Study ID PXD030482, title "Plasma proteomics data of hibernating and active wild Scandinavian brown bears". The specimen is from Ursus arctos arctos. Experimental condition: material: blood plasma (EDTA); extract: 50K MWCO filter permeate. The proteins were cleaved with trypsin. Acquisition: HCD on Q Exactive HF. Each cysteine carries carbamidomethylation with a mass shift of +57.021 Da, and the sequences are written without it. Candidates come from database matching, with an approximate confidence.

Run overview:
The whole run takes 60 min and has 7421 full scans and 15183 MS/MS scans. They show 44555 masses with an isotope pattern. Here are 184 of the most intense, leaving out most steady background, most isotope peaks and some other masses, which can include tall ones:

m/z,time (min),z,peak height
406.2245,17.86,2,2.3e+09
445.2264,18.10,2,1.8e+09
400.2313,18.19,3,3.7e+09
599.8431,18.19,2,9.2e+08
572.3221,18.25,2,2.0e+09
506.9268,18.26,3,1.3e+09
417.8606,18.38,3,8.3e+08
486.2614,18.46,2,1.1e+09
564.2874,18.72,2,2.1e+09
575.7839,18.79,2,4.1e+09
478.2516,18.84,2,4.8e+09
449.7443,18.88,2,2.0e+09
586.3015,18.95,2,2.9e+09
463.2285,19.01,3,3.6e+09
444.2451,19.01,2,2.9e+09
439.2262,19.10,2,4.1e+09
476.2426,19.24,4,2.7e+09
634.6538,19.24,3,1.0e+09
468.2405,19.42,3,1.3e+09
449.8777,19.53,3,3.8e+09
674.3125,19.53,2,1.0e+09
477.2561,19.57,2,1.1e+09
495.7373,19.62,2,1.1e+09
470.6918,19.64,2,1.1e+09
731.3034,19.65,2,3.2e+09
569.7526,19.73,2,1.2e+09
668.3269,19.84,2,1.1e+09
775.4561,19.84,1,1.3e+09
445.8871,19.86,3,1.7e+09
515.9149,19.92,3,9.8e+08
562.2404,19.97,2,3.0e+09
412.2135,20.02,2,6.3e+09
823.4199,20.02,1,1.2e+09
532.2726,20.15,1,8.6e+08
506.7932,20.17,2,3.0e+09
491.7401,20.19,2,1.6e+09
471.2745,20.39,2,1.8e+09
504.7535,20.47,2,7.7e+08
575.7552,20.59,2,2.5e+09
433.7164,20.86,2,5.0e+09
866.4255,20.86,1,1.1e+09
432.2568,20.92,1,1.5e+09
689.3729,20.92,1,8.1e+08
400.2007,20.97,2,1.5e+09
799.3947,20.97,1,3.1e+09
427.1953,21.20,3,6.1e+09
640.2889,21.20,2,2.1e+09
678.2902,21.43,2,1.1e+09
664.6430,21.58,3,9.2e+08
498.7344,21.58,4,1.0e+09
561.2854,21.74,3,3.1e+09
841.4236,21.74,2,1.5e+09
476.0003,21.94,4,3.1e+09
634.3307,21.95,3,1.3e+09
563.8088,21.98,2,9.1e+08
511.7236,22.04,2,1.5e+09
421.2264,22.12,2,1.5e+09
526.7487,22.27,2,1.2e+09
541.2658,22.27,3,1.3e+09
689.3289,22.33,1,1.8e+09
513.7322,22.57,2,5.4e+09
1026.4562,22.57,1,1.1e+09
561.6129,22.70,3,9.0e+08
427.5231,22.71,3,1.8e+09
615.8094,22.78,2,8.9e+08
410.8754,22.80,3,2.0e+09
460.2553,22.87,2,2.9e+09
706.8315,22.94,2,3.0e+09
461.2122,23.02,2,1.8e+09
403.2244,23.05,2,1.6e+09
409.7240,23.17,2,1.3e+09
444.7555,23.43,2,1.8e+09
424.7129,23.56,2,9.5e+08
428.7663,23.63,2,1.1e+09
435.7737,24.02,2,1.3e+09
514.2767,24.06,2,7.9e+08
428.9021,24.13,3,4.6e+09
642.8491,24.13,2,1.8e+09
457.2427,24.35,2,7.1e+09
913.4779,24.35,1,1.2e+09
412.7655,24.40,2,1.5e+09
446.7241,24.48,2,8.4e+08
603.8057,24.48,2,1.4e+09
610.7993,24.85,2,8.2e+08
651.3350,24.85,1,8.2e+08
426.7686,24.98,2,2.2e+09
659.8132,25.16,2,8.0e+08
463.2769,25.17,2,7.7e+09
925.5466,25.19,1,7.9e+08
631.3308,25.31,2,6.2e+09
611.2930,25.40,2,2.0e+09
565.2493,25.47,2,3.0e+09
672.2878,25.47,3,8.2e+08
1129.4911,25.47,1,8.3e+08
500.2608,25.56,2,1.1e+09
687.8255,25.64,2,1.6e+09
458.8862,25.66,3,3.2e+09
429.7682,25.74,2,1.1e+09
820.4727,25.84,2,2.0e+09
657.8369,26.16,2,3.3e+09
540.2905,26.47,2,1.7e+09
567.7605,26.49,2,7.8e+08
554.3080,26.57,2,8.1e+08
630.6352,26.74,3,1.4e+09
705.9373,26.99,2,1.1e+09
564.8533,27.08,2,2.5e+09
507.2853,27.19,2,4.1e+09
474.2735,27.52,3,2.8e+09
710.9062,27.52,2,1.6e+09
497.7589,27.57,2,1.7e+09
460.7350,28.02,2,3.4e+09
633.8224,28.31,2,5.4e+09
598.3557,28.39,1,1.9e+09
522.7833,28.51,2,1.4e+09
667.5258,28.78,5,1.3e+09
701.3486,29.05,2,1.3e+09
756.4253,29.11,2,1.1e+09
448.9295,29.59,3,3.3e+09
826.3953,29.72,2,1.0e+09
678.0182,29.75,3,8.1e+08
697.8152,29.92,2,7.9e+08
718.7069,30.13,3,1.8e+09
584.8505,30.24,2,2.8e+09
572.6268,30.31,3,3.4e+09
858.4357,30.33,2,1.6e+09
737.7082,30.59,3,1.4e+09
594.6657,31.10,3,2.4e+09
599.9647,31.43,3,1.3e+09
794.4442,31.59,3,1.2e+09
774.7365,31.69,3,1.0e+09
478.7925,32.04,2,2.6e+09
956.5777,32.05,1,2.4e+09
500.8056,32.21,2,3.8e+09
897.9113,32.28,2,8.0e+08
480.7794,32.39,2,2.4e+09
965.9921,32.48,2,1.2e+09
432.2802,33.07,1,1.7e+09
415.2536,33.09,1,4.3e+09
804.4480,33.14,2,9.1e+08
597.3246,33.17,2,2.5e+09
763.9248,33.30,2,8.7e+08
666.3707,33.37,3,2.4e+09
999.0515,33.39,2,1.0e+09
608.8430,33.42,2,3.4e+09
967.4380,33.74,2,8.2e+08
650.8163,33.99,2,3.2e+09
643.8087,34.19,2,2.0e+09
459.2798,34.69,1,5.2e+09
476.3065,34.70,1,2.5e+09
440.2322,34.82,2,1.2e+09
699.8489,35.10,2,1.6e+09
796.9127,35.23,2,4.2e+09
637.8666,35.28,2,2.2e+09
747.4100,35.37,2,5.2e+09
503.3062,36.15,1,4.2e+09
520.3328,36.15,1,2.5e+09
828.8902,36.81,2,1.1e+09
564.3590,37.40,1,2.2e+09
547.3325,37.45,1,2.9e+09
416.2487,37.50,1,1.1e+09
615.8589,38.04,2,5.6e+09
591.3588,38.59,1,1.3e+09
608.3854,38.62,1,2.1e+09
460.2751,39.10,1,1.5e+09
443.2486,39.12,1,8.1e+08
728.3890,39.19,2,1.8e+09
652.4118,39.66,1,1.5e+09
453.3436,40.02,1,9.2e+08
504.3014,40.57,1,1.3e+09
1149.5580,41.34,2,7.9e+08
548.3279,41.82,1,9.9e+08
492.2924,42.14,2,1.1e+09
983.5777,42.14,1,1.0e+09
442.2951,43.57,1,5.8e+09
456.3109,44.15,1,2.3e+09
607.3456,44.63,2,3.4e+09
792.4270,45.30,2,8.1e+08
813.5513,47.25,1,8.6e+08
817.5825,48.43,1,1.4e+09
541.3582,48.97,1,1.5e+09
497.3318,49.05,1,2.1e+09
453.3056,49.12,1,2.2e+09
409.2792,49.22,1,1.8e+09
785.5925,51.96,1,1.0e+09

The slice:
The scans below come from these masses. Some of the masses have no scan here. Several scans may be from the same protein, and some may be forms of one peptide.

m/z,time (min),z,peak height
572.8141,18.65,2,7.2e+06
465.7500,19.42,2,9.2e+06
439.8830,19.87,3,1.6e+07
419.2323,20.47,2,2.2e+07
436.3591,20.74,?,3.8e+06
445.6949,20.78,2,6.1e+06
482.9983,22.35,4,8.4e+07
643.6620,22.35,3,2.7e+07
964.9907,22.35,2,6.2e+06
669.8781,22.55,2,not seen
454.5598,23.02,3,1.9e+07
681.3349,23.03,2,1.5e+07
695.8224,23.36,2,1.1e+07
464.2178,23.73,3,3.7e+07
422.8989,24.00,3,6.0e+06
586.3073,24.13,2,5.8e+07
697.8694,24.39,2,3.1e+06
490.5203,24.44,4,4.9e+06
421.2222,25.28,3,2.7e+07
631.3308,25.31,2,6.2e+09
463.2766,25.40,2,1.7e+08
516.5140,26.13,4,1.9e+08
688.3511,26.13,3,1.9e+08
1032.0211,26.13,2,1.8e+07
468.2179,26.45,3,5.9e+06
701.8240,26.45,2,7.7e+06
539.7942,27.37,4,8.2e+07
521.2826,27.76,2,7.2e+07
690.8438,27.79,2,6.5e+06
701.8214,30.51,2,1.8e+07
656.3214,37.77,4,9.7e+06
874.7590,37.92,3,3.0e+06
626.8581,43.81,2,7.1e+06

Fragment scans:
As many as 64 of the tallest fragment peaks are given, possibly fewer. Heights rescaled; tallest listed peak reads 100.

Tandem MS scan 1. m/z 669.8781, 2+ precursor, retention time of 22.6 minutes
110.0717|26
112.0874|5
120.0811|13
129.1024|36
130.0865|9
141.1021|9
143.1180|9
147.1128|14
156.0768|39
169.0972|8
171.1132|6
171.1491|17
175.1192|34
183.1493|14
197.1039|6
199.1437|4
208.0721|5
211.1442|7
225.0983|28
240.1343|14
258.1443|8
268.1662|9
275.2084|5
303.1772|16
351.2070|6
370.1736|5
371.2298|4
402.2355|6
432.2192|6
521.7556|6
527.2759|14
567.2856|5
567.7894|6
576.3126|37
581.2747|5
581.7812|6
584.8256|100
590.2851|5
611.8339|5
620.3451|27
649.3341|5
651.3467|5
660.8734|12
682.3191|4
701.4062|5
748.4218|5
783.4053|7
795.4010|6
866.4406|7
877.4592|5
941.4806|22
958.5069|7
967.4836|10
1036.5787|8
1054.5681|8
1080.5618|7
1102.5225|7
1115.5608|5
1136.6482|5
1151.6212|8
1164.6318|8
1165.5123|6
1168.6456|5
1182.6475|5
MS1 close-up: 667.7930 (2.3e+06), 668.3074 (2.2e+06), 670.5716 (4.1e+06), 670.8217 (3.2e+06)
Peak annotations: y1 = 175.1192, y3 = 303.1772, y4 = 432.2192, y6 = 701.4062, y6^2+ = 351.2070, y9 = 958.5069, y11 = 1168.6456, y11^2+ = 584.8256, y12^2+ = 620.3451, b2 = 171.1132, b3 = 268.1662, b10 = 1036.5787, b12 = 1164.6318, y9-NH3 = 941.4806, y10-NH3 = 1054.5681, y11-NH3 = 1151.6212, y11-NH3^2+ = 576.3126, y12-NH3^2+ = 611.8339, a2 = 143.1180, a12 = 1136.6482, p-H2O^2+ = 660.8734, internal AP-CO = 141.1021, internal AP = 169.0972, internal PL-CO = 183.1493, internal PL = 211.1442, R-NH3 immonium = 112.0874
Suggested sequence: VAPLGAELREGAR
Certainty: 99%
Protein: Apolipoprotein A-I (APOA1, A0A452S0P0, Ursus americanus)

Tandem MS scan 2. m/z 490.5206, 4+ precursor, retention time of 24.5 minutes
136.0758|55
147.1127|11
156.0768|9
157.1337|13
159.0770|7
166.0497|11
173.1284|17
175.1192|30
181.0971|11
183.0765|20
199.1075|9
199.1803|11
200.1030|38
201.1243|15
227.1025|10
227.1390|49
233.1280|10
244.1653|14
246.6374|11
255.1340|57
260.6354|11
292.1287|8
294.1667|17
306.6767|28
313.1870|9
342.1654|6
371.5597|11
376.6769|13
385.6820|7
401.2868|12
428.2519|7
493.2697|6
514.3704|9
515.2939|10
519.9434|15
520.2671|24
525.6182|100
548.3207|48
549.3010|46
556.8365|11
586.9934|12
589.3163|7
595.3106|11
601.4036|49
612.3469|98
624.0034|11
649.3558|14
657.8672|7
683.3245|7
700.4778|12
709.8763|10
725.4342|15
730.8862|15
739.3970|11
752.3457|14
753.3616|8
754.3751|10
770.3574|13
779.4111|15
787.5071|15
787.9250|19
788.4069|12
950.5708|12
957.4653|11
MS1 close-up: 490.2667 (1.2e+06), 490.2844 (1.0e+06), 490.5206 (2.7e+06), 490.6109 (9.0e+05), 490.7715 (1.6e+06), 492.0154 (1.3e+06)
Peak annotations: y1 = 175.1192, y9^2+ = 556.8365, y9^3+ = 371.5597, y11^2+ = 657.8672, y12^2+ = 739.3970, y12^3+ = 493.2697, y13^2+ = 787.9250, y13^3+ = 525.6182, y14^3+ = 549.3010, y15^3+ = 586.9934, b2 = 200.1030, b3 = 313.1870, y9-NH3^2+ = 548.3207, y11-NH3^2+ = 649.3558, y12-NH3^2+ = 730.8862, y13-NH3^2+ = 779.4111, b2-NH3 = 183.0765, Y immonium = 136.0758
Suggested sequence: AQLAPYSDQLRERLAAR isolated at M+1
Certainty: 90%
Protein: Apolipoprotein A-I (APOA1, A0A452S0P0, Ursus americanus)

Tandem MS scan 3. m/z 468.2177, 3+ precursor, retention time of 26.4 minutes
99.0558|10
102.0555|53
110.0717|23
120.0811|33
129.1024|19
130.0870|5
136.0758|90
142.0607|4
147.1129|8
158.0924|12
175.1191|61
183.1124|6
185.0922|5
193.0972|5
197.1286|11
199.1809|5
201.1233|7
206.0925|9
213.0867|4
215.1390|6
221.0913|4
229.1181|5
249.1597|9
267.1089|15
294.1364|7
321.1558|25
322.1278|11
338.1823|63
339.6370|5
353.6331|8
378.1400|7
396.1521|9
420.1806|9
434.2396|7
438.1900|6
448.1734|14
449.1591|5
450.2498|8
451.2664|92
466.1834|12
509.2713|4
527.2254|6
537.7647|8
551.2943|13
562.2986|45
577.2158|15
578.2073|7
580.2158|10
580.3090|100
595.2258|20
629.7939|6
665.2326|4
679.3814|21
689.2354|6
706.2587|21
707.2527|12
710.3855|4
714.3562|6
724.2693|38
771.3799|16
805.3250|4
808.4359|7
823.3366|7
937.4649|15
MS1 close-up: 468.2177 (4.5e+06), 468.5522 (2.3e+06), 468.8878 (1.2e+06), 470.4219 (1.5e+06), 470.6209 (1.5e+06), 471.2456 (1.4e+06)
Peak annotations: y1 = 175.1191, y2 = 338.1823, y3 = 451.2664, y4 = 580.3090, y5 = 679.3814, y7 = 937.4649, y8^2+ = 537.7647, b3 = 466.1834, b4 = 595.2258, b5 = 724.2693, b6 = 823.3366, y1-NH3 = 158.0924, y2-NH3 = 321.1558, y3-NH3 = 434.2396, y4-H2O = 562.2986, b3-H2O = 448.1734, b3-NH3 = 449.1591, b4-H2O = 577.2158, b5-H2O = 706.2587, b5-H2O^2+ = 353.6331, b6-H2O = 805.3250, a3 = 438.1900, internal EV-CO = 201.1233, internal EV = 229.1181, internal HE = 267.1089, internal HEE-H2O = 378.1400, internal HEE = 396.1521, E immonium = 102.0555, H immonium = 110.0717, Y immonium = 136.0758
Suggested sequence: [+27.9949]-NWHEEVELYR
Certainty: 90%
Protein: Apolipoprotein A-I (APOA1, A0A452S0P0, Ursus americanus)

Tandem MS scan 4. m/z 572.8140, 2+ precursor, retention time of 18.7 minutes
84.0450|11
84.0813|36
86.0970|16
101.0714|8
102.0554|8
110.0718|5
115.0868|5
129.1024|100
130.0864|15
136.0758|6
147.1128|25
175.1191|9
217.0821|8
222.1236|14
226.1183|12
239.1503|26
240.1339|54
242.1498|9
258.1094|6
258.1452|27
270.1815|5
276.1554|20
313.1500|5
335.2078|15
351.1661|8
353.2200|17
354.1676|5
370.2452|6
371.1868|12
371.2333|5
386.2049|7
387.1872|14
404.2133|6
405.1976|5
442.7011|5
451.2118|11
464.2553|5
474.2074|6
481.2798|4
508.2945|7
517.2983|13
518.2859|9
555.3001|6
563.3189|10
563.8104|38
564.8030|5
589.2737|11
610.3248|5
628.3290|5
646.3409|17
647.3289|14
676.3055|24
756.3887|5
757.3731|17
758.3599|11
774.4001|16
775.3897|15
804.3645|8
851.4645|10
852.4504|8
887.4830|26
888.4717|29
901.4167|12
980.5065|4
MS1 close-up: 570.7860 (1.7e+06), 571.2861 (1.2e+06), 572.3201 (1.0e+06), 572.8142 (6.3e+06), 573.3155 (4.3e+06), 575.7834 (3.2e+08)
Peak annotations: y1 = 147.1128, y2 = 276.1554, y3 = 404.2133, y4 = 517.2983, y5 = 646.3409, y6 = 774.4001, y7 = 887.4830, y8^2+ = 508.2945, b2 = 258.1452, b3 = 371.2333, b5 = 628.3290, y1-H2O = 129.1024, y1-NH3 = 130.0864, y3-H2O = 386.2049, y3-NH3 = 387.1872, y6-H2O = 756.3887, y6-NH3 = 757.3731, b2-H2O = 240.1339, b3-H2O = 353.2200, b4-H2O = 481.2798, b5-H2O = 610.3248, b7-H2O = 851.4645, b7-NH3 = 852.4504, b8-H2O = 980.5065, a1 = 102.0554, p-H2O^2+ = 563.8104, internal LQ = 242.1498, internal QE = 258.1094, internal KLQ = 370.2452, E-H2O immonium = 84.0450, K-NH3 immonium = 84.0813, L/I immonium = 86.0970, Q immonium = 101.0714
Suggested sequence: Q[+0.9840]KLQELQEK
Certainty: 98%
Protein: Apolipoprotein A-I (APOA1, A0A452S0P0, Ursus americanus)

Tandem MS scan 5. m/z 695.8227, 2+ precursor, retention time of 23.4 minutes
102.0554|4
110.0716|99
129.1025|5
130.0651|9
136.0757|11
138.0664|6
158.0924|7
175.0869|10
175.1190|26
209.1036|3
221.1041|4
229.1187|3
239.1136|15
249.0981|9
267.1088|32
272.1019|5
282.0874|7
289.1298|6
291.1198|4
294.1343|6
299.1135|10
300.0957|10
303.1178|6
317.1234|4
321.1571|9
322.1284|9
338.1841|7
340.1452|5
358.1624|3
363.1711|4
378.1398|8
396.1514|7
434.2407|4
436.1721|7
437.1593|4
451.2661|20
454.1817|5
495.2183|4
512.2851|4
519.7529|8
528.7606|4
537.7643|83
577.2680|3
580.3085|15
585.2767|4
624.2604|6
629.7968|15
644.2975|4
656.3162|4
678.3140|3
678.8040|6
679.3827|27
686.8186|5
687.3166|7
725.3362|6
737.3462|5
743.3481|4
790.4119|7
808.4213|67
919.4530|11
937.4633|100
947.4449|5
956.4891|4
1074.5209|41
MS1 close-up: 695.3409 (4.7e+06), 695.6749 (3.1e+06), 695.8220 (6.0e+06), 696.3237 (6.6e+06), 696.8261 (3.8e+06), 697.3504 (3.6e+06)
Against scan 3, the neutral mass is about 12.00 Da lighter. The peaks in common include scan 3's y1, y2, y3, y4, y5, y7 and y8^2+. Shifted by that mass: that scan's b3 to 454.1817.
Peak annotations: y1 = 175.1190, y2 = 338.1841, y3 = 451.2661, y4 = 580.3085, y5 = 679.3827, y6 = 808.4213, y7 = 937.4633, y8 = 1074.5209, y8^2+ = 537.7643, b2 = 317.1234, b3 = 454.1817, y1-NH3 = 158.0924, y2-NH3 = 321.1571, y3-NH3 = 434.2407, y6-H2O = 790.4119, y7-H2O = 919.4530, y8-H2O^2+ = 528.7606, y9-H2O^2+ = 629.7968, b2-H2O = 299.1135, b2-NH3 = 300.0957, b3-H2O = 436.1721, b3-NH3 = 437.1593, a2 = 289.1298, p-H2O^2+ = 686.8186, p-NH3^2+ = 687.3166, internal EV = 229.1187, internal HE-CO = 239.1136, internal HE-H2O = 249.0981, internal HE = 267.1088, internal EEV = 358.1624, internal HEE-H2O = 378.1398, internal HEE = 396.1514, internal HEEV = 495.2183, E immonium = 102.0554, H immonium = 110.0716, Y immonium = 136.0757
Suggested sequence: NW[+15.9949]HEEVELYR
Certainty: 75%
Not ruled out: other [25%]
Protein: Apolipoprotein A-I (APOA1, A0A452S0P0, Ursus americanus), if the peptide is right

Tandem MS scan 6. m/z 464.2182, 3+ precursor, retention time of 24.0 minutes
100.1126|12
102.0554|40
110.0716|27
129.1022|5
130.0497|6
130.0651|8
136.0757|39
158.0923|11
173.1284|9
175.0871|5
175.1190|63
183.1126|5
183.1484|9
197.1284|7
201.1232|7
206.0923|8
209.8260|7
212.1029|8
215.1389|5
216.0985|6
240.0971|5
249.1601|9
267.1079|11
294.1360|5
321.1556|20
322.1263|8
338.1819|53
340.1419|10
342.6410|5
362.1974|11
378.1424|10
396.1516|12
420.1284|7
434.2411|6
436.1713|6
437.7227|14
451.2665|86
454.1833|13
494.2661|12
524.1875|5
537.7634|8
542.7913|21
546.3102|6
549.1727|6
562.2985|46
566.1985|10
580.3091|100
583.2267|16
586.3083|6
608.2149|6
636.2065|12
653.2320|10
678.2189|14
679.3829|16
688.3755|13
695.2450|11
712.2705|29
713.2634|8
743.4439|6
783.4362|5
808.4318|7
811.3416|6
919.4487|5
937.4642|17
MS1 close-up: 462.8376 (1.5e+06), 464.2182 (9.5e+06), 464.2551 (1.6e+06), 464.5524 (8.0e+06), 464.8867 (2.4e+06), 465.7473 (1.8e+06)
Compared with scan 3, this peptide measures about 12.00 Da lighter. The peaks in common include that scan's y1, y2, y3, y4, y5, y7 and y8^2+. Moved by the same mass: that scan's b3 to 454.1833, b4 to 583.2267, b5 to 712.2705, b6 to 811.3416.
Peak annotations: y1 = 175.1190, y2 = 338.1819, y3 = 451.2665, y4 = 580.3091, y5 = 679.3829, y7 = 937.4642, y8^2+ = 537.7634, b3 = 454.1833, b4 = 583.2267, b5 = 712.2705, b6 = 811.3416, y1-NH3 = 158.0923, y2-NH3 = 321.1556, y3-NH3 = 434.2411, y4-H2O = 562.2985, y7-H2O = 919.4487, b3-H2O = 436.1713, b4-NH3 = 566.1985, b5-NH3 = 695.2450, internal HE = 267.1079, internal W[+15.9949]H = 340.1419, internal HEE-H2O = 378.1424, internal HEE = 396.1516, E immonium = 102.0554, H immonium = 110.0716, Y immonium = 136.0757
Suggested sequence: NW[+15.9949]HEEVELYR
Certainty: 70%
Not ruled out: other [30%]
Protein: Apolipoprotein A-I (APOA1, A0A452S0P0, Ursus americanus), if the peptide is right

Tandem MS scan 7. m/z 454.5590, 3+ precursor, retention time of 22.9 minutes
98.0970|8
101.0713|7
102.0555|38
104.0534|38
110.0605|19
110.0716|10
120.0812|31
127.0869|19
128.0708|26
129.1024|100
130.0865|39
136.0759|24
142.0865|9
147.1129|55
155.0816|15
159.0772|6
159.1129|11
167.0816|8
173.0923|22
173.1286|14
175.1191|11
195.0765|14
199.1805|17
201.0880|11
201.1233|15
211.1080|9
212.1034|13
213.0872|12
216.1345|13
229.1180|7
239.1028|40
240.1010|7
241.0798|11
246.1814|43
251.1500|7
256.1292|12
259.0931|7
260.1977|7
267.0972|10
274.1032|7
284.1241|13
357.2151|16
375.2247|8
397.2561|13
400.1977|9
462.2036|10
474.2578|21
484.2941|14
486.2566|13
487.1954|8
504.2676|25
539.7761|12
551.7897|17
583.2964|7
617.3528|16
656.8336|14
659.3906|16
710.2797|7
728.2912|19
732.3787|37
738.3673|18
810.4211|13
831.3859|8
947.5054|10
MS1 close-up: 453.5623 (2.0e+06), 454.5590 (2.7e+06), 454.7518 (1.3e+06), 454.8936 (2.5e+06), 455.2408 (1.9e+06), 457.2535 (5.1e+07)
Peak annotations: y1 = 147.1129, y2 = 246.1814, y3 = 375.2247, y4 = 504.2676, y5 = 617.3528, y6 = 732.3787, y8 = 947.5054, y8^2+ = 474.2578, y9^2+ = 539.7761, b1 = 155.0816, b2 = 284.1241, y1-H2O = 129.1024, y1-NH3 = 130.0865, y3-H2O = 357.2151, y4-H2O = 486.2566, b2-NH3 = 267.0972, b6-NH3 = 728.2912, a1 = 127.0869, a2 = 256.1292, internal MSKD = 462.2036, Q immonium = 101.0713, E immonium = 102.0555, M immonium = 104.0534
Suggested sequence: [+26.0157]-QEMSKDLEEVK
Certainty: 85%
Not ruled out: other [15%]
Protein: Apolipoprotein A-I (APOA1, A0A452S0P0, Ursus americanus)

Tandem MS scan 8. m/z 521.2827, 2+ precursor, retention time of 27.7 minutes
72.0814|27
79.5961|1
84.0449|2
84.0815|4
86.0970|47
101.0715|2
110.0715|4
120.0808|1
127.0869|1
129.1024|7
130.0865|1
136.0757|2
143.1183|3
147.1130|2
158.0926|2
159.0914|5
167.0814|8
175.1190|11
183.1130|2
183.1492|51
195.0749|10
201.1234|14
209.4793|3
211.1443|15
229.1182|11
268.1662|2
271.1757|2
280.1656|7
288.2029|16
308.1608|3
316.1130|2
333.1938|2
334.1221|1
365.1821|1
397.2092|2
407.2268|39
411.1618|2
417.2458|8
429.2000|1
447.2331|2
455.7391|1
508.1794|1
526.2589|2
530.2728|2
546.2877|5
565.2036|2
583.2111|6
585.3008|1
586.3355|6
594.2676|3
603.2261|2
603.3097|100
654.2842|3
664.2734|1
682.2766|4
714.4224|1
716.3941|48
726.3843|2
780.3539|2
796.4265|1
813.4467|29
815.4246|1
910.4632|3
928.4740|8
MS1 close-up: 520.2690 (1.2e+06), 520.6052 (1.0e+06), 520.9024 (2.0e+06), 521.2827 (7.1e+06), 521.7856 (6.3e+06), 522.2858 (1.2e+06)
Peak annotations: y1 = 175.1190, y2 = 288.2029, y3 = 417.2458, y4 = 546.2877, y5 = 603.3097, y6 = 716.3941, y7 = 813.4467, y7^2+ = 407.2268, y8 = 928.4740, b2 = 229.1182, y1-NH3 = 158.0926, y2-NH3 = 271.1757, y5-H2O = 585.3008, y7-NH3 = 796.4265, y8-H2O = 910.4632, y8-H2O^2+ = 455.7391, b3-H2O = 308.1608, a2 = 201.1234, internal PL-CO = 183.1492, internal PL = 211.1443, internal PLG = 268.1662, internal GEE = 316.1130, internal PLGE = 397.2092, internal LGEE = 429.2000, E-H2O immonium = 84.0449, L/I immonium = 86.0970
Suggested sequence: LS[+27.9949]PLGEELR
Certainty: 90%
Protein: Apolipoprotein A-I (APOA1, A0A452S0P0, Ursus americanus)

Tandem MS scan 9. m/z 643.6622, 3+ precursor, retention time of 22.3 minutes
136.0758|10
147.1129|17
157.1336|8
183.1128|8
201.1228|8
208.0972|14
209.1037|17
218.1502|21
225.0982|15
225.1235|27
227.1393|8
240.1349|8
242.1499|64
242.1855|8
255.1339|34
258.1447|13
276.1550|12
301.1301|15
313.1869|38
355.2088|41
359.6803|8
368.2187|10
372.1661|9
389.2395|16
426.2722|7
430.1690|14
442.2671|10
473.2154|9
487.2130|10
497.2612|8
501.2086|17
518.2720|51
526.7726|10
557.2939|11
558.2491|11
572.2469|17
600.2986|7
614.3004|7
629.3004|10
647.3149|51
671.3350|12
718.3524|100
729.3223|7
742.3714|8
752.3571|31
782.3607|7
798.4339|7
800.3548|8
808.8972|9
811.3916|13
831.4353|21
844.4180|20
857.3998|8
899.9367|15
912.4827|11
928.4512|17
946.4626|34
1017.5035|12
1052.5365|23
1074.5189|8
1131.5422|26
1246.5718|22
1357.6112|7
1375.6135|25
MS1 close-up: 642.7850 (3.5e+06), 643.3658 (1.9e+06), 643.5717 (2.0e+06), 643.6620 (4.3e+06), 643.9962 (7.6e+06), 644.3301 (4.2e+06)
Peak annotations: y1 = 147.1129, y2 = 218.1502, y3 = 355.2088, y4 = 518.2720, y5 = 647.3149, y6 = 718.3524, y6^2+ = 359.6803, y7 = 831.4353, y8 = 946.4626, y9 = 1017.5035, y10 = 1074.5189, y11 = 1131.5422, y12 = 1246.5718, y13 = 1375.6135, y14^2+ = 752.3571, y15^2+ = 808.8972, y16^2+ = 844.4180, b2 = 242.1499, b3 = 313.1869, b4 = 426.2722, b7 = 798.4339, b9 = 912.4827, y2-NH3 = 201.1228, y5-H2O = 629.3004, y8-H2O = 928.4512, y13-H2O = 1357.6112, y17-NH3^2+ = 899.9367, b2-NH3 = 225.1235, internal HA = 209.1037, internal KE-H2O = 240.1349, internal LK = 242.1855, internal KE = 258.1447, internal YH = 301.1301, internal YHA = 372.1661, internal EYH = 430.1690, internal ALKE = 442.2671, internal AEYH = 501.2086, Y immonium = 136.0758
Suggested sequence: LQALKEDGGAS[+27.9949]LAEYHAK
Certainty: 90%
Protein: Apolipoprotein A-I (APOA1, A0A452S0P0, Ursus americanus)

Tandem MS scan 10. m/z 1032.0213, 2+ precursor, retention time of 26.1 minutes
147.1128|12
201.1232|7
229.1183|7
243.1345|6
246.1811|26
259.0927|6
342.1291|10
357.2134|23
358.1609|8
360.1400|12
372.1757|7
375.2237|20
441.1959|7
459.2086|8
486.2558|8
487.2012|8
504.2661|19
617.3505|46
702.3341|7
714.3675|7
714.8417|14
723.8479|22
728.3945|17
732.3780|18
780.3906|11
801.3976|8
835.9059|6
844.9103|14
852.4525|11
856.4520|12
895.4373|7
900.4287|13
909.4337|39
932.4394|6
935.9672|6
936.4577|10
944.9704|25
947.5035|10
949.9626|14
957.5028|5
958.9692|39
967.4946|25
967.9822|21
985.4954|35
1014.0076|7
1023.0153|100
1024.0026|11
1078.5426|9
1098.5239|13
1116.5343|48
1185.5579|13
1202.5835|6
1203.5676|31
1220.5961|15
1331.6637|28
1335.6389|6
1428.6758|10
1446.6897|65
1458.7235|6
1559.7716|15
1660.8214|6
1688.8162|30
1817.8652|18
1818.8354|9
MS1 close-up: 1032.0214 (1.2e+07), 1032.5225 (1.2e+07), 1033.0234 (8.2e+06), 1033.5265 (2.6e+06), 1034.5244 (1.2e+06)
Against scan 7, the neutral mass is about 701.37 Da heavier. Shared peaks include that scan's y1, y2, y3, y4, y5, y6 and y8. Moved by the same mass: that scan's b1 to 856.4520 (b7 here), b2 to 985.4954 (b8 here).
Peak annotations: y1 = 147.1128, y2 = 246.1811, y3 = 375.2237, y4 = 504.2661, y5 = 617.3505, y6 = 732.3780, y8 = 947.5035, y9 = 1078.5426, y11 = 1335.6389, y14^2+ = 852.4525, y16^2+ = 967.4946, b3 = 360.1400, b4 = 459.2086, b6 = 728.3945, b7 = 856.4520, b8 = 985.4954, b9 = 1116.5343, b10 = 1203.5676, b11 = 1331.6637, b12 = 1446.6897, b12^2+ = 723.8479, b13 = 1559.7716, b13^2+ = 780.3906, b14 = 1688.8162, b14^2+ = 844.9103, b15 = 1817.8652, b15^2+ = 909.4337, b16^2+ = 958.9692, y3-H2O = 357.2134, y4-H2O = 486.2558, y6-H2O = 714.3675, b3-H2O = 342.1291, b4-H2O = 441.1959, b9-H2O = 1098.5239, b10-H2O = 1185.5579, b12-H2O = 1428.6758, b12-H2O^2+ = 714.8417, b14-H2O^2+ = 835.9059, b15-H2O^2+ = 900.4287, b16-H2O^2+ = 949.9626, a8 = 957.5028, a14 = 1660.8214, p-H2O^2+ = 1023.0153, internal EV-CO = 201.1232, internal EV = 229.1183, internal LE = 243.1345, internal EE = 259.0927, internal DLE = 358.1609, internal LEE = 372.1757, internal DLEE = 487.2012
Suggested sequence: ETEVLRQEMSKDLEEVK
Certainty: 99%
Protein: Apolipoprotein A-I (APOA1, A0A452S0P0, Ursus americanus)

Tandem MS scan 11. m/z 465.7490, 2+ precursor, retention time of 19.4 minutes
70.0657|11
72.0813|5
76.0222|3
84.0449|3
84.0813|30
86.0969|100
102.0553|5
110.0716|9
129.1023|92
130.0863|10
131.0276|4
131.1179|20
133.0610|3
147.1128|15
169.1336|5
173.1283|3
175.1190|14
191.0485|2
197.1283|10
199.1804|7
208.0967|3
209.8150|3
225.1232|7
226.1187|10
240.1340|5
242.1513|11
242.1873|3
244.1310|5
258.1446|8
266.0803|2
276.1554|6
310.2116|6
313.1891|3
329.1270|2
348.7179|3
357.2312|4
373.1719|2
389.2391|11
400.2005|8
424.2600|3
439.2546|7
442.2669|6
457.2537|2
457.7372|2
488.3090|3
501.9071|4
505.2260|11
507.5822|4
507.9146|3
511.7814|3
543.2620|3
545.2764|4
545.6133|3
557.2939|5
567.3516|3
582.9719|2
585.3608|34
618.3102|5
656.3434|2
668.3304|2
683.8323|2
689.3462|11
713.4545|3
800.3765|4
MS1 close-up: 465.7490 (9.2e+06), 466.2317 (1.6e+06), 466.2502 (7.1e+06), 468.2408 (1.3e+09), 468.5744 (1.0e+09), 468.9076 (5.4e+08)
Against scan 9, the neutral mass is about 998.48 Da lighter. Shared peaks include that scan's b2 and b3. Moved by the same mass: scan 9's y11 to 133.0610 (y2 here).
Peak annotations: y2 = 133.0610, y5 = 505.2260, y6 = 618.3102, y7 = 689.3462, b2 = 242.1513, b3 = 313.1891, y8-NH3 = 800.3765, y8-H2O^2+ = 400.2005, b2-NH3 = 225.1232, internal KED = 373.1719, internal ALKE = 442.2669, E-H2O immonium = 84.0449, K-NH3 immonium = 84.0813, L/I immonium = 86.0969, E immonium = 102.0553
Suggested sequence: LQALKEDGG
Certainty: 60%
Not ruled out: other [40%]
Protein: Apolipoprotein A-I (APOA1, A0A452S0P0, Ursus americanus), if the peptide is right

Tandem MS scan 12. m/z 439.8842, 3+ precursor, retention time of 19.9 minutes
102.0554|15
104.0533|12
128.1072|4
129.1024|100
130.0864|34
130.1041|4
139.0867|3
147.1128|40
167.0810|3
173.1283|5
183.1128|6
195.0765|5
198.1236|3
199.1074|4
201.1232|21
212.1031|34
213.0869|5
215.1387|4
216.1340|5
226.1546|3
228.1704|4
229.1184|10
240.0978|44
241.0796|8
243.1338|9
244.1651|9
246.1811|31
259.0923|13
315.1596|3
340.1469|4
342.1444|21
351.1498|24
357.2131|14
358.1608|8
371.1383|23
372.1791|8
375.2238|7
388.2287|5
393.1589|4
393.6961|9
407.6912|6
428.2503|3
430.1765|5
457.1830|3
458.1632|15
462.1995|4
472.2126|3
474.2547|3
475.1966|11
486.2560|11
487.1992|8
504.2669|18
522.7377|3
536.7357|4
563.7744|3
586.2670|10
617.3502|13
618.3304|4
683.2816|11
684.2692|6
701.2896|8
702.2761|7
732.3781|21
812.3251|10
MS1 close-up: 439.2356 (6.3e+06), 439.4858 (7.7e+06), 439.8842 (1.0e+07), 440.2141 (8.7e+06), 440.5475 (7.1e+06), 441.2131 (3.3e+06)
Peak annotations: y1 = 147.1128, y2 = 246.1811, y3 = 375.2238, y4 = 504.2669, y5 = 617.3502, y6 = 732.3781, y8^2+ = 474.2547, b2 = 240.0978, b3 = 371.1383, b5 = 586.2670, b6 = 701.2896, b6^2+ = 351.1498, b7^2+ = 407.6912, b8^2+ = 472.2126, b9^2+ = 536.7357, y1-H2O = 129.1024, y1-NH3 = 130.0864, y2-H2O = 228.1704, y3-H2O = 357.2131, y4-H2O = 486.2560, b6-H2O = 683.2816, b6-NH3 = 684.2692, b6-H2O^2+ = 342.1444, a2 = 212.1031, internal SK-H2O = 198.1236, internal DL-CO = 201.1232, internal LE-CO = 215.1387, internal SK = 216.1340, internal DL = 229.1184, internal EE-H2O = 241.0796, internal LE = 243.1338, internal EE = 259.0923, internal DLE = 358.1608, internal LEE = 372.1791, internal MSKD = 462.1995, E immonium = 102.0554, M immonium = 104.0533, y1-H2O isotope = 130.1041
Suggested sequence: QE[-18.0106]MSKDLEEVK
Certainty: 45%
Not ruled out: QEMS[-18.0106]KDLEEVK [35%]; other [20%]
Protein: Apolipoprotein A-I (APOA1, A0A452S0P0, Ursus americanus)

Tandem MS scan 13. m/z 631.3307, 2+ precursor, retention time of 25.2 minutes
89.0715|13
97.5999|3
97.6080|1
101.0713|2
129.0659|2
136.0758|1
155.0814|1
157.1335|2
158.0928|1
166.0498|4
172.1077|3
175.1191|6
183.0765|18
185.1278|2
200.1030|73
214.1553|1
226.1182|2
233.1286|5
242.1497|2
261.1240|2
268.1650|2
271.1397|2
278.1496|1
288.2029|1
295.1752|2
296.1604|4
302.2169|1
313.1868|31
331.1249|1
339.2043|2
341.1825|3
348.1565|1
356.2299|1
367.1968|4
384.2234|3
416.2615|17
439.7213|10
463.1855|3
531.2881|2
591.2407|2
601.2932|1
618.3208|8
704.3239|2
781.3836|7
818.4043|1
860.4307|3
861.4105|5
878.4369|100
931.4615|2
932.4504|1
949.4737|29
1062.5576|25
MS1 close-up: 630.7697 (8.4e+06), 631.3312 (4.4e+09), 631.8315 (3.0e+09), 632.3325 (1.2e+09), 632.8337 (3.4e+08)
Peak annotations: y1 = 175.1191, y2 = 288.2029, y3 = 416.2615, y4 = 531.2881, y5 = 618.3208, y6 = 781.3836, y7 = 878.4369, y7^2+ = 439.7213, y8 = 949.4737, y9 = 1062.5576, b2 = 200.1030, b3 = 313.1868, b4 = 384.2234, y1-NH3 = 158.0928, y5-NH3 = 601.2932, y7-H2O = 860.4307, y7-NH3 = 861.4105, y8-H2O = 931.4615, y8-NH3 = 932.4504, b2-NH3 = 183.0765, b3-H2O = 295.1752, b3-NH3 = 296.1604, b4-NH3 = 367.1968, a2 = 172.1077, a4 = 356.2299, internal LA-CO = 157.1335, internal LA = 185.1278, internal QL-CO = 214.1553, internal PY-CO = 233.1286, internal QL = 242.1497, internal PY = 261.1240, internal SDQ = 331.1249, internal PYS = 348.1565, internal PYSD = 463.1855, internal PYSDQ = 591.2407, internal PYSDQL = 704.3239, Q immonium = 101.0713, Y immonium = 136.0758
Suggested sequence: AQLAPYSDQLR
Certainty: 99%
Protein: Apolipoprotein A-I (APOA1, A0A452S0P0, Ursus americanus)

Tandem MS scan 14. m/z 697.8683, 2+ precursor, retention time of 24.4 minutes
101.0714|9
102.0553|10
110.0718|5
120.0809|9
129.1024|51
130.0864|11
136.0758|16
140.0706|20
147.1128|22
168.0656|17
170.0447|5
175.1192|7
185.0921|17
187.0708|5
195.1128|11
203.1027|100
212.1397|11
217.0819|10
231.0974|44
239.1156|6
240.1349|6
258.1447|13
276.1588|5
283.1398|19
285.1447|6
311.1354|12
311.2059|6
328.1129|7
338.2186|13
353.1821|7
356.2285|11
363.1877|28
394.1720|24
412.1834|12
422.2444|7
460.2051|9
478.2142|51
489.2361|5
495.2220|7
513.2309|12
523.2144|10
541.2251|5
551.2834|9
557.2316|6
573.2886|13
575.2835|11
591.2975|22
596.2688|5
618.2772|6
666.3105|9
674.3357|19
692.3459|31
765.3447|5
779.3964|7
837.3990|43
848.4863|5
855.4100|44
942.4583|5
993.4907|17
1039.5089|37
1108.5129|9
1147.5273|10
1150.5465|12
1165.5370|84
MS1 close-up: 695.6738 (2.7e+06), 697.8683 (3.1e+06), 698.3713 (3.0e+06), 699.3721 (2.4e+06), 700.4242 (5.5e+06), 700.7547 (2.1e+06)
Peak annotations: y1 = 147.1128, y3 = 422.2444, y4 = 551.2834, y5 = 666.3105, y6 = 779.3964, y7 = 942.4583, y8 = 1039.5089, b3 = 356.2285, y1-H2O = 129.1024, y1-NH3 = 130.0864, y2-NH3 = 258.1447, y9-NH3 = 1150.5465, y9-H2O^2+ = 575.2835, b3-H2O = 338.2186, Q immonium = 101.0714, E immonium = 102.0553, F immonium = 120.0809, Y immonium = 136.0758
Suggested sequence: KVQPYLDEFQK
Certainty: 99%
Protein: Apolipoprotein A-I (APOA1, A0A452S0P0, Ursus americanus)

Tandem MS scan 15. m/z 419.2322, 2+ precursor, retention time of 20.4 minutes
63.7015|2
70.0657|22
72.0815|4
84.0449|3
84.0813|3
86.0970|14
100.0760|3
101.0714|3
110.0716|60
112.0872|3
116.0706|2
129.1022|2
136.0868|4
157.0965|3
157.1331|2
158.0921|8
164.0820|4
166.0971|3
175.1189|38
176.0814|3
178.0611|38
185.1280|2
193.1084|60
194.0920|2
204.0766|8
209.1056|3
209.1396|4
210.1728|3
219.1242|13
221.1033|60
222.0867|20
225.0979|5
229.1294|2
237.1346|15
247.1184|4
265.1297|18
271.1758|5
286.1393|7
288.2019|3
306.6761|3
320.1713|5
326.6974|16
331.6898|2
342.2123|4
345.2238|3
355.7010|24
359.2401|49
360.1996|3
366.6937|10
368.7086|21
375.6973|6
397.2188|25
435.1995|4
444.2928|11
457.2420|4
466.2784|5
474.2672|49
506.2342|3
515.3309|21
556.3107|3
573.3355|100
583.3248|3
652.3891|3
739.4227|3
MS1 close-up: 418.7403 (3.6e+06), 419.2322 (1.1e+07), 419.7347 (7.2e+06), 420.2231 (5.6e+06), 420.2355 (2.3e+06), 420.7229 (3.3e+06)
Peak annotations: y1 = 175.1189, y2 = 288.2019, y3 = 359.2401, y4 = 474.2672, y5 = 573.3355, y6^2+ = 355.7010, b2 = 265.1297, y1-NH3 = 158.0921, y2-NH3 = 271.1758, y3-NH3 = 342.2123, y4-NH3 = 457.2420, y5-NH3 = 556.3107, b2-H2O = 247.1184, a1 = 100.0760, a2 = 237.1346, internal AL-CO = 157.1331, internal AL = 185.1280, internal VDA = 286.1393, V immonium = 72.0815, L/I immonium = 86.0970, H immonium = 110.0716, R-NH3 immonium = 112.0872
Suggested sequence: [+26.0157]-THVDALR
Certainty: 90%
Protein: Apolipoprotein A-I (APOA1, A0A452S0P0, Ursus americanus)

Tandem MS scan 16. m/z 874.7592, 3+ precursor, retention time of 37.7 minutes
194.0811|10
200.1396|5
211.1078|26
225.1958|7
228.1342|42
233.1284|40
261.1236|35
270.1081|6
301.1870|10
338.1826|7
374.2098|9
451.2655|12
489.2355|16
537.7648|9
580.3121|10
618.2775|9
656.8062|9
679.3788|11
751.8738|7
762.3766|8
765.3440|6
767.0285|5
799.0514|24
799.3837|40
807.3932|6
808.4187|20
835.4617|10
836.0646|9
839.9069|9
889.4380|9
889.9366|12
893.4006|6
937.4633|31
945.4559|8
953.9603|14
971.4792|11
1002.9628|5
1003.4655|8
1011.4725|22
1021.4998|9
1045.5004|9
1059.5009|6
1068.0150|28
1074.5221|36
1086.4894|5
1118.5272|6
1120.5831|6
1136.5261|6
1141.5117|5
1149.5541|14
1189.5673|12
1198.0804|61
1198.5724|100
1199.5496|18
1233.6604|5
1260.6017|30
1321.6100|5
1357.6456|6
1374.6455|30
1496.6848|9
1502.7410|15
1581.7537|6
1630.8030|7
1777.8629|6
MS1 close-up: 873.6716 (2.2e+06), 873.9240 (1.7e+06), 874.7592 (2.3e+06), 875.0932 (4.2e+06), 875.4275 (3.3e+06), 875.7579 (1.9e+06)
Compared with scan 3, the neutral mass is about 1219.62 Da heavier. Shared peaks include scan 3's y2, y3, y4, y5, y7 and y8^2+.
Peak annotations: y2 = 338.1826, y3 = 451.2655, y4 = 580.3121, y5 = 679.3788, y6 = 808.4187, y7 = 937.4633, y8 = 1074.5221, y8^2+ = 537.7648, y9 = 1260.6017, y10 = 1374.6455, y11 = 1502.7410, y11^2+ = 751.8738, y12 = 1630.8030, y13 = 1777.8629, y13^2+ = 889.4380, y14^2+ = 953.9603, y15^2+ = 1011.4725, y16^2+ = 1068.0150, y17^2+ = 1149.5541, y18^2+ = 1198.0804, y18^3+ = 799.0514, b2 = 228.1342, y12-NH3^2+ = 807.3932, y15-NH3^2+ = 1002.9628, y16-NH3^2+ = 1059.5009, y18-NH3^2+ = 1189.5673, b2-NH3 = 211.1078, a2 = 200.1396, internal PY-CO = 233.1284, internal PY = 261.1236, internal PYL = 374.2098, internal PYLD = 489.2355, internal PYLDE = 618.2775, internal PYLDEF = 765.3440, y18^3+ isotope = 799.3837, y13^2+ isotope = 889.9366, y15-NH3^2+ isotope = 1003.4655, y18^2+ isotope = 1198.5724
Suggested sequence: VQPYLDEFQKNWHEEVELYR
Certainty: 99%
Protein: Apolipoprotein A-I (APOA1, A0A452S0P0, Ursus americanus)

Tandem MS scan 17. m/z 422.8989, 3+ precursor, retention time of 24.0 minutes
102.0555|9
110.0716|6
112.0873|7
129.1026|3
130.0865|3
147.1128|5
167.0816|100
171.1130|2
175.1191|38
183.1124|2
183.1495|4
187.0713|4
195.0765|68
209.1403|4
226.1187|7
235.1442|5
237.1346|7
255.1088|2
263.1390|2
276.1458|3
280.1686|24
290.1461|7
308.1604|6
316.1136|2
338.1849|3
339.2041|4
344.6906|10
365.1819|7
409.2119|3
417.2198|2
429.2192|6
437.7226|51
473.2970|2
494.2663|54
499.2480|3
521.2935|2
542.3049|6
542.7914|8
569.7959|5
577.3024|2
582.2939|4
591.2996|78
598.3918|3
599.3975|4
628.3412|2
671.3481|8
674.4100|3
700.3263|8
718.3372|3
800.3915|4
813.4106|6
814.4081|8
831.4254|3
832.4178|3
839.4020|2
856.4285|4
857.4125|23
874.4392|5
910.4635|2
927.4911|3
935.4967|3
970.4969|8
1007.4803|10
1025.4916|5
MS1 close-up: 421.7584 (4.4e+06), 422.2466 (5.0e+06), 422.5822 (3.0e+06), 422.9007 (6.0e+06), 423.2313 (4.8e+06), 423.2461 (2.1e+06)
Peak annotations: y1 = 175.1191, y2 = 290.1461, y5^2+ = 344.6906, y6^2+ = 409.2119, y7 = 874.4392, y7^2+ = 437.7226, y8^2+ = 494.2663, y9^2+ = 542.7914, y10^2+ = 577.3024, b2 = 183.1124, b3 = 280.1686, y3-NH3 = 429.2192, y4-NH3 = 542.3049, y5-NH3 = 671.3481, y6-NH3 = 800.3915, y7-H2O = 856.4285, y7-NH3 = 857.4125, y8-NH3 = 970.4969, p-NH3^3+ = 417.2198, internal GEE = 316.1136, E immonium = 102.0555, R-NH3 immonium = 112.0873
Suggested sequence: LS[-18.0106]PLGEELRDR
Certainty: 90%
Protein: Apolipoprotein A-I (APOA1, A0A452S0P0, Ursus americanus)

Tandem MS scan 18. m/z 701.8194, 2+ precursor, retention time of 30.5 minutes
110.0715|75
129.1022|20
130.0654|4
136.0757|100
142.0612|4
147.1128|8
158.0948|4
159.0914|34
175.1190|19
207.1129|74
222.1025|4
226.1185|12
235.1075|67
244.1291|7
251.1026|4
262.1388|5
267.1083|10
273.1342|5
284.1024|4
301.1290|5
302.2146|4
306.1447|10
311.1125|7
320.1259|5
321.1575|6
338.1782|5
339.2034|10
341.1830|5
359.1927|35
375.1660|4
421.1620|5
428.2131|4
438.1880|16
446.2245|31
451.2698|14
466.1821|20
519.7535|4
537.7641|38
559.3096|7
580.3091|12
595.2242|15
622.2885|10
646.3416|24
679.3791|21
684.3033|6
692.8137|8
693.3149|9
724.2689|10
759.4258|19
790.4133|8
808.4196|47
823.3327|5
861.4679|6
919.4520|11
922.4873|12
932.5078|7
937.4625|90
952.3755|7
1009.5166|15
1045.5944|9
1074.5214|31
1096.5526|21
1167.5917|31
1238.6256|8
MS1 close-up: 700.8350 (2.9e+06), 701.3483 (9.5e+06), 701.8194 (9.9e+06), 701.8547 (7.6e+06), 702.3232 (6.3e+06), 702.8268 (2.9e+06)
Same neutral mass as scan 3, in a different charge state, but 4 min later. The peaks in common include scan 3's b6, y1, y2, y3, y4, y5, y7 and y8^2+.
Peak annotations: y1 = 175.1190, y2 = 338.1782, y3 = 451.2698, y4 = 580.3091, y5 = 679.3791, y6 = 808.4196, y7 = 937.4625, y8 = 1074.5214, y8^2+ = 537.7641, b3 = 466.1821, b4 = 595.2242, b5 = 724.2689, b6 = 823.3327, b7 = 952.3755, y1-NH3 = 158.0948, y2-NH3 = 321.1575, y6-H2O = 790.4133, y7-H2O = 919.4520, y9-NH3^2+ = 622.2885, b2-H2O = 311.1125, a2 = 301.1290, a3 = 438.1880, p-H2O^2+ = 692.8137, p-NH3^2+ = 693.3149, internal HE = 267.1083, H immonium = 110.0715, Y immonium = 136.0757, W immonium = 159.0914
Suggested sequence: [+27.9949]-NWHEEVELYR
Certainty: 80%
Not ruled out: other [20%]
Protein: Apolipoprotein A-I (APOA1, A0A452S0P0, Ursus americanus), if the peptide is right

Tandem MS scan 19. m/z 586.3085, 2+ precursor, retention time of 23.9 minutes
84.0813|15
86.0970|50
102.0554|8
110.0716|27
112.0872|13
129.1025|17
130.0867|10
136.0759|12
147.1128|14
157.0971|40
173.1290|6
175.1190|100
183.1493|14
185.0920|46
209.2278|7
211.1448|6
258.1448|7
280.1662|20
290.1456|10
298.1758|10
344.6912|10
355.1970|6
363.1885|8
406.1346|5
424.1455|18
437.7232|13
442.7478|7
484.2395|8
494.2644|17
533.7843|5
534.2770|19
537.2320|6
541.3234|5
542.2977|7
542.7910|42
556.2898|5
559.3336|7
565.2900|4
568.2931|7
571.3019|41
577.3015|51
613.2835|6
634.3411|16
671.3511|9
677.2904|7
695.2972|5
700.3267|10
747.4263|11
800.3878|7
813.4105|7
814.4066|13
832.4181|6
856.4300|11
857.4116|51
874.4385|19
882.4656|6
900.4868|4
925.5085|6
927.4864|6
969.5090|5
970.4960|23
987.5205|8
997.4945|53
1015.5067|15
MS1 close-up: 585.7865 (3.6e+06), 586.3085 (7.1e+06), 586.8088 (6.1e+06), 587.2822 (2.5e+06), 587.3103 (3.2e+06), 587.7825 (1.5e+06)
Relative to scan 17, the neutral mass is about 95.07 Da lighter. The peaks in common include scan 17's y1, y2, y5^2+, y7, y7^2+, y8^2+ and y9^2+. Shifted by that mass: scan 17's b3 to 185.0920 (b2 here).
Peak annotations: y1 = 175.1190, y2 = 290.1456, y4 = 559.3336, y5^2+ = 344.6912, y7 = 874.4385, y7^2+ = 437.7232, y8 = 987.5205, y8^2+ = 494.2644, y9^2+ = 542.7910, b2 = 185.0920, b3 = 298.1758, b4 = 355.1970, b5 = 484.2395, b6 = 613.2835, b8 = 882.4656, b9 = 997.4945, y4-H2O = 541.3234, y5-NH3 = 671.3511, y6-NH3 = 800.3878, y7-H2O = 856.4300, y7-NH3 = 857.4116, y8-H2O = 969.5090, y8-NH3 = 970.4960, y9-H2O^2+ = 533.7843, y9-NH3^2+ = 534.2770, b3-H2O = 280.1662, a2 = 157.0971, p-H2O^2+ = 577.3015, internal PL-CO = 183.1493, internal PL = 211.1448, L/I immonium = 86.0970, E immonium = 102.0554, R-NH3 immonium = 112.0872
Suggested sequence: SPLGEELRDR
Certainty: 99%
Protein: Apolipoprotein A-I (APOA1, A0A452S0P0, Ursus americanus)

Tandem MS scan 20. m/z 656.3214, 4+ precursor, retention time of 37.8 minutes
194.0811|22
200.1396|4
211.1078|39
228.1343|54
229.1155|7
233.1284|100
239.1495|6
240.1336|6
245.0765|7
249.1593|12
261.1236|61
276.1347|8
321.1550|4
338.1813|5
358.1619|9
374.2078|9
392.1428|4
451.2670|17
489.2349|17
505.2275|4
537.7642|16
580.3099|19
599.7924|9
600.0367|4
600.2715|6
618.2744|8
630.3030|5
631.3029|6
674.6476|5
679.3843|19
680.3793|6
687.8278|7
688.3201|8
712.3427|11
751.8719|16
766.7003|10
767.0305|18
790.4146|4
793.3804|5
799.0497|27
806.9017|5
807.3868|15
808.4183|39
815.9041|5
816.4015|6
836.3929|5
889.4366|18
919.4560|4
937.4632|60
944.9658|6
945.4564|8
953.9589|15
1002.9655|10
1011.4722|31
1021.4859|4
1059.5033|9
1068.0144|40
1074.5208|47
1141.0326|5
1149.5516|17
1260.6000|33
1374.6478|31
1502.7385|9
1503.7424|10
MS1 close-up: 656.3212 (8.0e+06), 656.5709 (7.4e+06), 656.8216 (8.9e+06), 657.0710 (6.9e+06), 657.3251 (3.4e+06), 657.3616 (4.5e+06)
The same neutral mass as scan 16, in a different charge state and at about the same time. The peaks in common include that scan's y11, y11^2+, y13^2+, y14^2+, y15^2+, y16^2+, y17^2+ and y18^3+.
Peak annotations: y2 = 338.1813, y3 = 451.2670, y4 = 580.3099, y5 = 679.3843, y6 = 808.4183, y7 = 937.4632, y8 = 1074.5208, y8^2+ = 537.7642, y9 = 1260.6000, y10 = 1374.6478, y10^2+ = 687.8278, y11 = 1502.7385, y11^2+ = 751.8719, y12^2+ = 815.9041, y13^2+ = 889.4366, y14^2+ = 953.9589, y15^2+ = 1011.4722, y15^3+ = 674.6476, y16^2+ = 1068.0144, y16^3+ = 712.3427, y17^2+ = 1149.5516, y17^3+ = 766.7003, y18^3+ = 799.0497, b2 = 228.1343, y2-NH3 = 321.1550, y6-H2O = 790.4146, y7-H2O = 919.4560, y12-H2O^2+ = 806.9017, y12-NH3^2+ = 807.3868, y15-NH3^2+ = 1002.9655, y16-NH3^2+ = 1059.5033, y17-NH3^2+ = 1141.0326, b2-NH3 = 211.1078, a2 = 200.1396, internal PY-CO = 233.1284, internal DE = 245.0765, internal PY = 261.1236, internal FQ = 276.1347, internal LDE = 358.1619, internal PYL = 374.2078, internal DEF = 392.1428, internal PYLD = 489.2349, internal LDEF = 505.2275, internal PYLDE = 618.2744, y17^3+ isotope = 767.0305, y12^2+ isotope = 816.4015, y11 isotope = 1503.7424
Suggested sequence: VQPYLDEFQKNWHEEVELYR
Certainty: 99%
Protein: Apolipoprotein A-I (APOA1, A0A452S0P0, Ursus americanus)

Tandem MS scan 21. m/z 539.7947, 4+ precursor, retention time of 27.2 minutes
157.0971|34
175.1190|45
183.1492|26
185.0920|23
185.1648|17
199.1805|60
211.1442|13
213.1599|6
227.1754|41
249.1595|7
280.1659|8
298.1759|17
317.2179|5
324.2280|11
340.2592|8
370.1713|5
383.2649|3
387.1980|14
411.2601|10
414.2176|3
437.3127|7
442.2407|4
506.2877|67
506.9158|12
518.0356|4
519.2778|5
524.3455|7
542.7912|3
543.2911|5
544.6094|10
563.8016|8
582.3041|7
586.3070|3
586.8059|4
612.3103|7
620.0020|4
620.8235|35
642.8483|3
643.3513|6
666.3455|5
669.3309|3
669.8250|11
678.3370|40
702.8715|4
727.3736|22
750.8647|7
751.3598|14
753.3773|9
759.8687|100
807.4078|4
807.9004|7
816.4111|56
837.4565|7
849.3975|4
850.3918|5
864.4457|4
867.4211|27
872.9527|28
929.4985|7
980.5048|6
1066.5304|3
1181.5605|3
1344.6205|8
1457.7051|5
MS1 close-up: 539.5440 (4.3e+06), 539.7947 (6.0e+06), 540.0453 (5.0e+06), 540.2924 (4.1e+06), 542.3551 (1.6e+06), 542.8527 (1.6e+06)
Peak annotations: y1 = 175.1190, y4^2+ = 280.1659, y9^2+ = 542.7912, y10^2+ = 586.3070, y11^2+ = 642.8483, y9^2+ isotope = 543.2911, y10^2+ isotope = 586.8059, y11^2+ isotope = 643.3513
Suggested sequence: LQELQEKLSPLGEELRDR isolated at M+3
Certainty: 25%
Not ruled out: LQ[+0.9840]ELQEKLSPLGEELRDR isolated at M+2 [10%]; other [65%]
Protein: Apolipoprotein A-I (APOA1, A0A452S0P0, Ursus americanus), if the peptide is right

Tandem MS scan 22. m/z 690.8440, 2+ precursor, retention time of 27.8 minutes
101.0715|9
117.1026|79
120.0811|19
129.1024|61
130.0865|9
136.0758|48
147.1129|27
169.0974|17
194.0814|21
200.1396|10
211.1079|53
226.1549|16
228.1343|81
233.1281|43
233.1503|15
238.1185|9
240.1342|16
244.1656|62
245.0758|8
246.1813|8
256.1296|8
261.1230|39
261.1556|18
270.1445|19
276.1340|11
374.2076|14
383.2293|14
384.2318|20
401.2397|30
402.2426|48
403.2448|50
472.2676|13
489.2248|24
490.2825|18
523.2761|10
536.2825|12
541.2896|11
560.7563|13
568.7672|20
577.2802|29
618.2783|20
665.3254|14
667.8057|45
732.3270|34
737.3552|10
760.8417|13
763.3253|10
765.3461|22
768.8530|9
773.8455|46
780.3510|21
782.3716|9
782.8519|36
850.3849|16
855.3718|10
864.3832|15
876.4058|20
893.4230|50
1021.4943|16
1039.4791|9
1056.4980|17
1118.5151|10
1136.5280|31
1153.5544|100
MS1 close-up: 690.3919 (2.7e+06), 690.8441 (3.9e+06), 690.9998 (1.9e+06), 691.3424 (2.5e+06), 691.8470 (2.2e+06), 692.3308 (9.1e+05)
Against scan 16, the neutral mass is about 1241.58 Da lighter. The peaks in common include scan 16's b2. Moved by the same mass, divided by the ion's charge: scan 16's y11 to 261.1556 (y2 here), y13 to 536.2825 (y4 here), y18^2+ to 577.2802 (y9^2+ here).
Peak annotations: y2 = 261.1556, y4 = 536.2825, y5 = 665.3254, y6 = 780.3510, y8 = 1056.4980, y9 = 1153.5544, y9^2+ = 577.2802, b2 = 228.1343, y6-NH3 = 763.3253, y7-NH3 = 876.4058, y8-NH3 = 1039.4791, y9-NH3 = 1136.5280, y9-NH3^2+ = 568.7672, b2-NH3 = 211.1079, a2 = 200.1396, internal PYL = 374.2076, internal PYLDE = 618.2783, internal PYLDEF = 765.3461, Q immonium = 101.0715, F immonium = 120.0811, Y immonium = 136.0758
Suggested sequence: VQPYLDEFQKN
Certainty: 99%
Protein: Apolipoprotein A-I (APOA1, A0A452S0P0, Ursus americanus)

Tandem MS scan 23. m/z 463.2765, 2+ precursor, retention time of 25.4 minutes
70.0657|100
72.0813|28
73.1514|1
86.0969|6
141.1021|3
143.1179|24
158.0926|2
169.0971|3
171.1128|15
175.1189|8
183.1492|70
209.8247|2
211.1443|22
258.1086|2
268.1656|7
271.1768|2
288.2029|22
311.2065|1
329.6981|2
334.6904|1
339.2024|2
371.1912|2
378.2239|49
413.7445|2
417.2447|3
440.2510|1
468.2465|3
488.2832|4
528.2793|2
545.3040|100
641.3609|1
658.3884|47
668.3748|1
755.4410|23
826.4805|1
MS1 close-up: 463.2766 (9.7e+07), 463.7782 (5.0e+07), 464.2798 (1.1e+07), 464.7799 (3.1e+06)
Compared with scan 1, the neutral mass is about 413.20 Da lighter. Recurring here: scan 1's b2, b3 and y1. Shifted by that mass, divided by the ion's charge: that scan's y6 to 288.2029 (y2 here), y9 to 545.3040 (y5 here), y11 to 755.4410 (y7 here), y11^2+ to 378.2239 (y7^2+ here), y12^2+ to 413.7445 (y8^2+ here).
Peak annotations: y1 = 175.1189, y2 = 288.2029, y3 = 417.2447, y4 = 488.2832, y5 = 545.3040, y6 = 658.3884, y6^2+ = 329.6981, y7 = 755.4410, y7^2+ = 378.2239, y8 = 826.4805, y8^2+ = 413.7445, b2 = 171.1128, b3 = 268.1656, y1-NH3 = 158.0926, y2-NH3 = 271.1768, y5-NH3 = 528.2793, y6-NH3 = 641.3609, a2 = 143.1179, internal AP-CO = 141.1021, internal AP = 169.0971, internal PL-CO = 183.1492, internal PL = 211.1443, internal GAE = 258.1086, internal APLG = 339.2024, internal LGAE = 371.1912, internal PLGAE = 468.2465, P immonium = 70.0657, V immonium = 72.0813, L/I immonium = 86.0969
Suggested sequence: VAPLGAELR
Certainty: 99%
Protein: Apolipoprotein A-I (APOA1, A0A452S0P0, Ursus americanus)

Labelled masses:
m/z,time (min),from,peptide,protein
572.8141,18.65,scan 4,Q[+0.9840]KLQELQEK,APOA1
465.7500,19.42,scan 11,LQALKEDGG (uncertain),"APOA1, if the peptide is right"
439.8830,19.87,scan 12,QE[-18.0106]MSKDLEEVK (site uncertain),APOA1
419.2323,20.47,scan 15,[+26.0157]-THVDALR,APOA1
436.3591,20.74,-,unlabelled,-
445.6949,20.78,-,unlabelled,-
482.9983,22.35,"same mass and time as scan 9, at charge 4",LQALKEDGGAS[+27.9949]LAEYHAK,APOA1
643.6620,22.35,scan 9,LQALKEDGGAS[+27.9949]LAEYHAK,APOA1
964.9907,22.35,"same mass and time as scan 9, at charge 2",LQALKEDGGAS[+27.9949]LAEYHAK,APOA1
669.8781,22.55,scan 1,VAPLGAELREGAR,APOA1
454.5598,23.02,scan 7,[+26.0157]-QEMSKDLEEVK,APOA1
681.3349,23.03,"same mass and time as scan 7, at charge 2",[+26.0157]-QEMSKDLEEVK,APOA1
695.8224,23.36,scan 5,NW[+15.9949]HEEVELYR (uncertain),"APOA1, if the peptide is right"
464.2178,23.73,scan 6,NW[+15.9949]HEEVELYR (uncertain),"APOA1, if the peptide is right"
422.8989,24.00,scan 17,LS[-18.0106]PLGEELRDR,APOA1
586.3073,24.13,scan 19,SPLGEELRDR,APOA1
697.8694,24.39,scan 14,KVQPYLDEFQK,APOA1
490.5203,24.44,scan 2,AQLAPYSDQLRERLAAR isolated at M+1,APOA1
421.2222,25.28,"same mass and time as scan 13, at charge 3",AQLAPYSDQLR,APOA1
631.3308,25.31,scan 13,AQLAPYSDQLR,APOA1
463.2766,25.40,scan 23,VAPLGAELR,APOA1
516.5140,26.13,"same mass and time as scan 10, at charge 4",ETEVLRQEMSKDLEEVK,APOA1
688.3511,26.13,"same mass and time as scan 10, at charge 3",ETEVLRQEMSKDLEEVK,APOA1
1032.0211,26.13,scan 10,ETEVLRQEMSKDLEEVK,APOA1
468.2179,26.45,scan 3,[+27.9949]-NWHEEVELYR,APOA1
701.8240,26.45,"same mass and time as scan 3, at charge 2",[+27.9949]-NWHEEVELYR,APOA1
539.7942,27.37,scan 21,LQELQEKLSPLGEELRDR isolated at M+3 (only a guess),"APOA1, if the peptide is right"
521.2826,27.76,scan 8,LS[+27.9949]PLGEELR,APOA1
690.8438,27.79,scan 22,VQPYLDEFQKN,APOA1
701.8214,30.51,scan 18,[+27.9949]-NWHEEVELYR (uncertain),"APOA1, if the peptide is right"
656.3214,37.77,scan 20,VQPYLDEFQKNWHEEVELYR,APOA1
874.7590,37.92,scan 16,VQPYLDEFQKNWHEEVELYR,APOA1
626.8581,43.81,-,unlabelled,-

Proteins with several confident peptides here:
- Scans 1, 2, 3, 4, 7, 8, 9, 10, 12, 13, 14, 15, 16, 17, 19, 20, 22 and 23: 16 peptides of Apolipoprotein A-I (APOA1, A0A452S0P0, Ursus americanus). These scans cover residues 101-117, 119-139, 142-174 and 177-218 of its 266 residues. Scans 5, 6, 11, 18 and 21 may belong here too.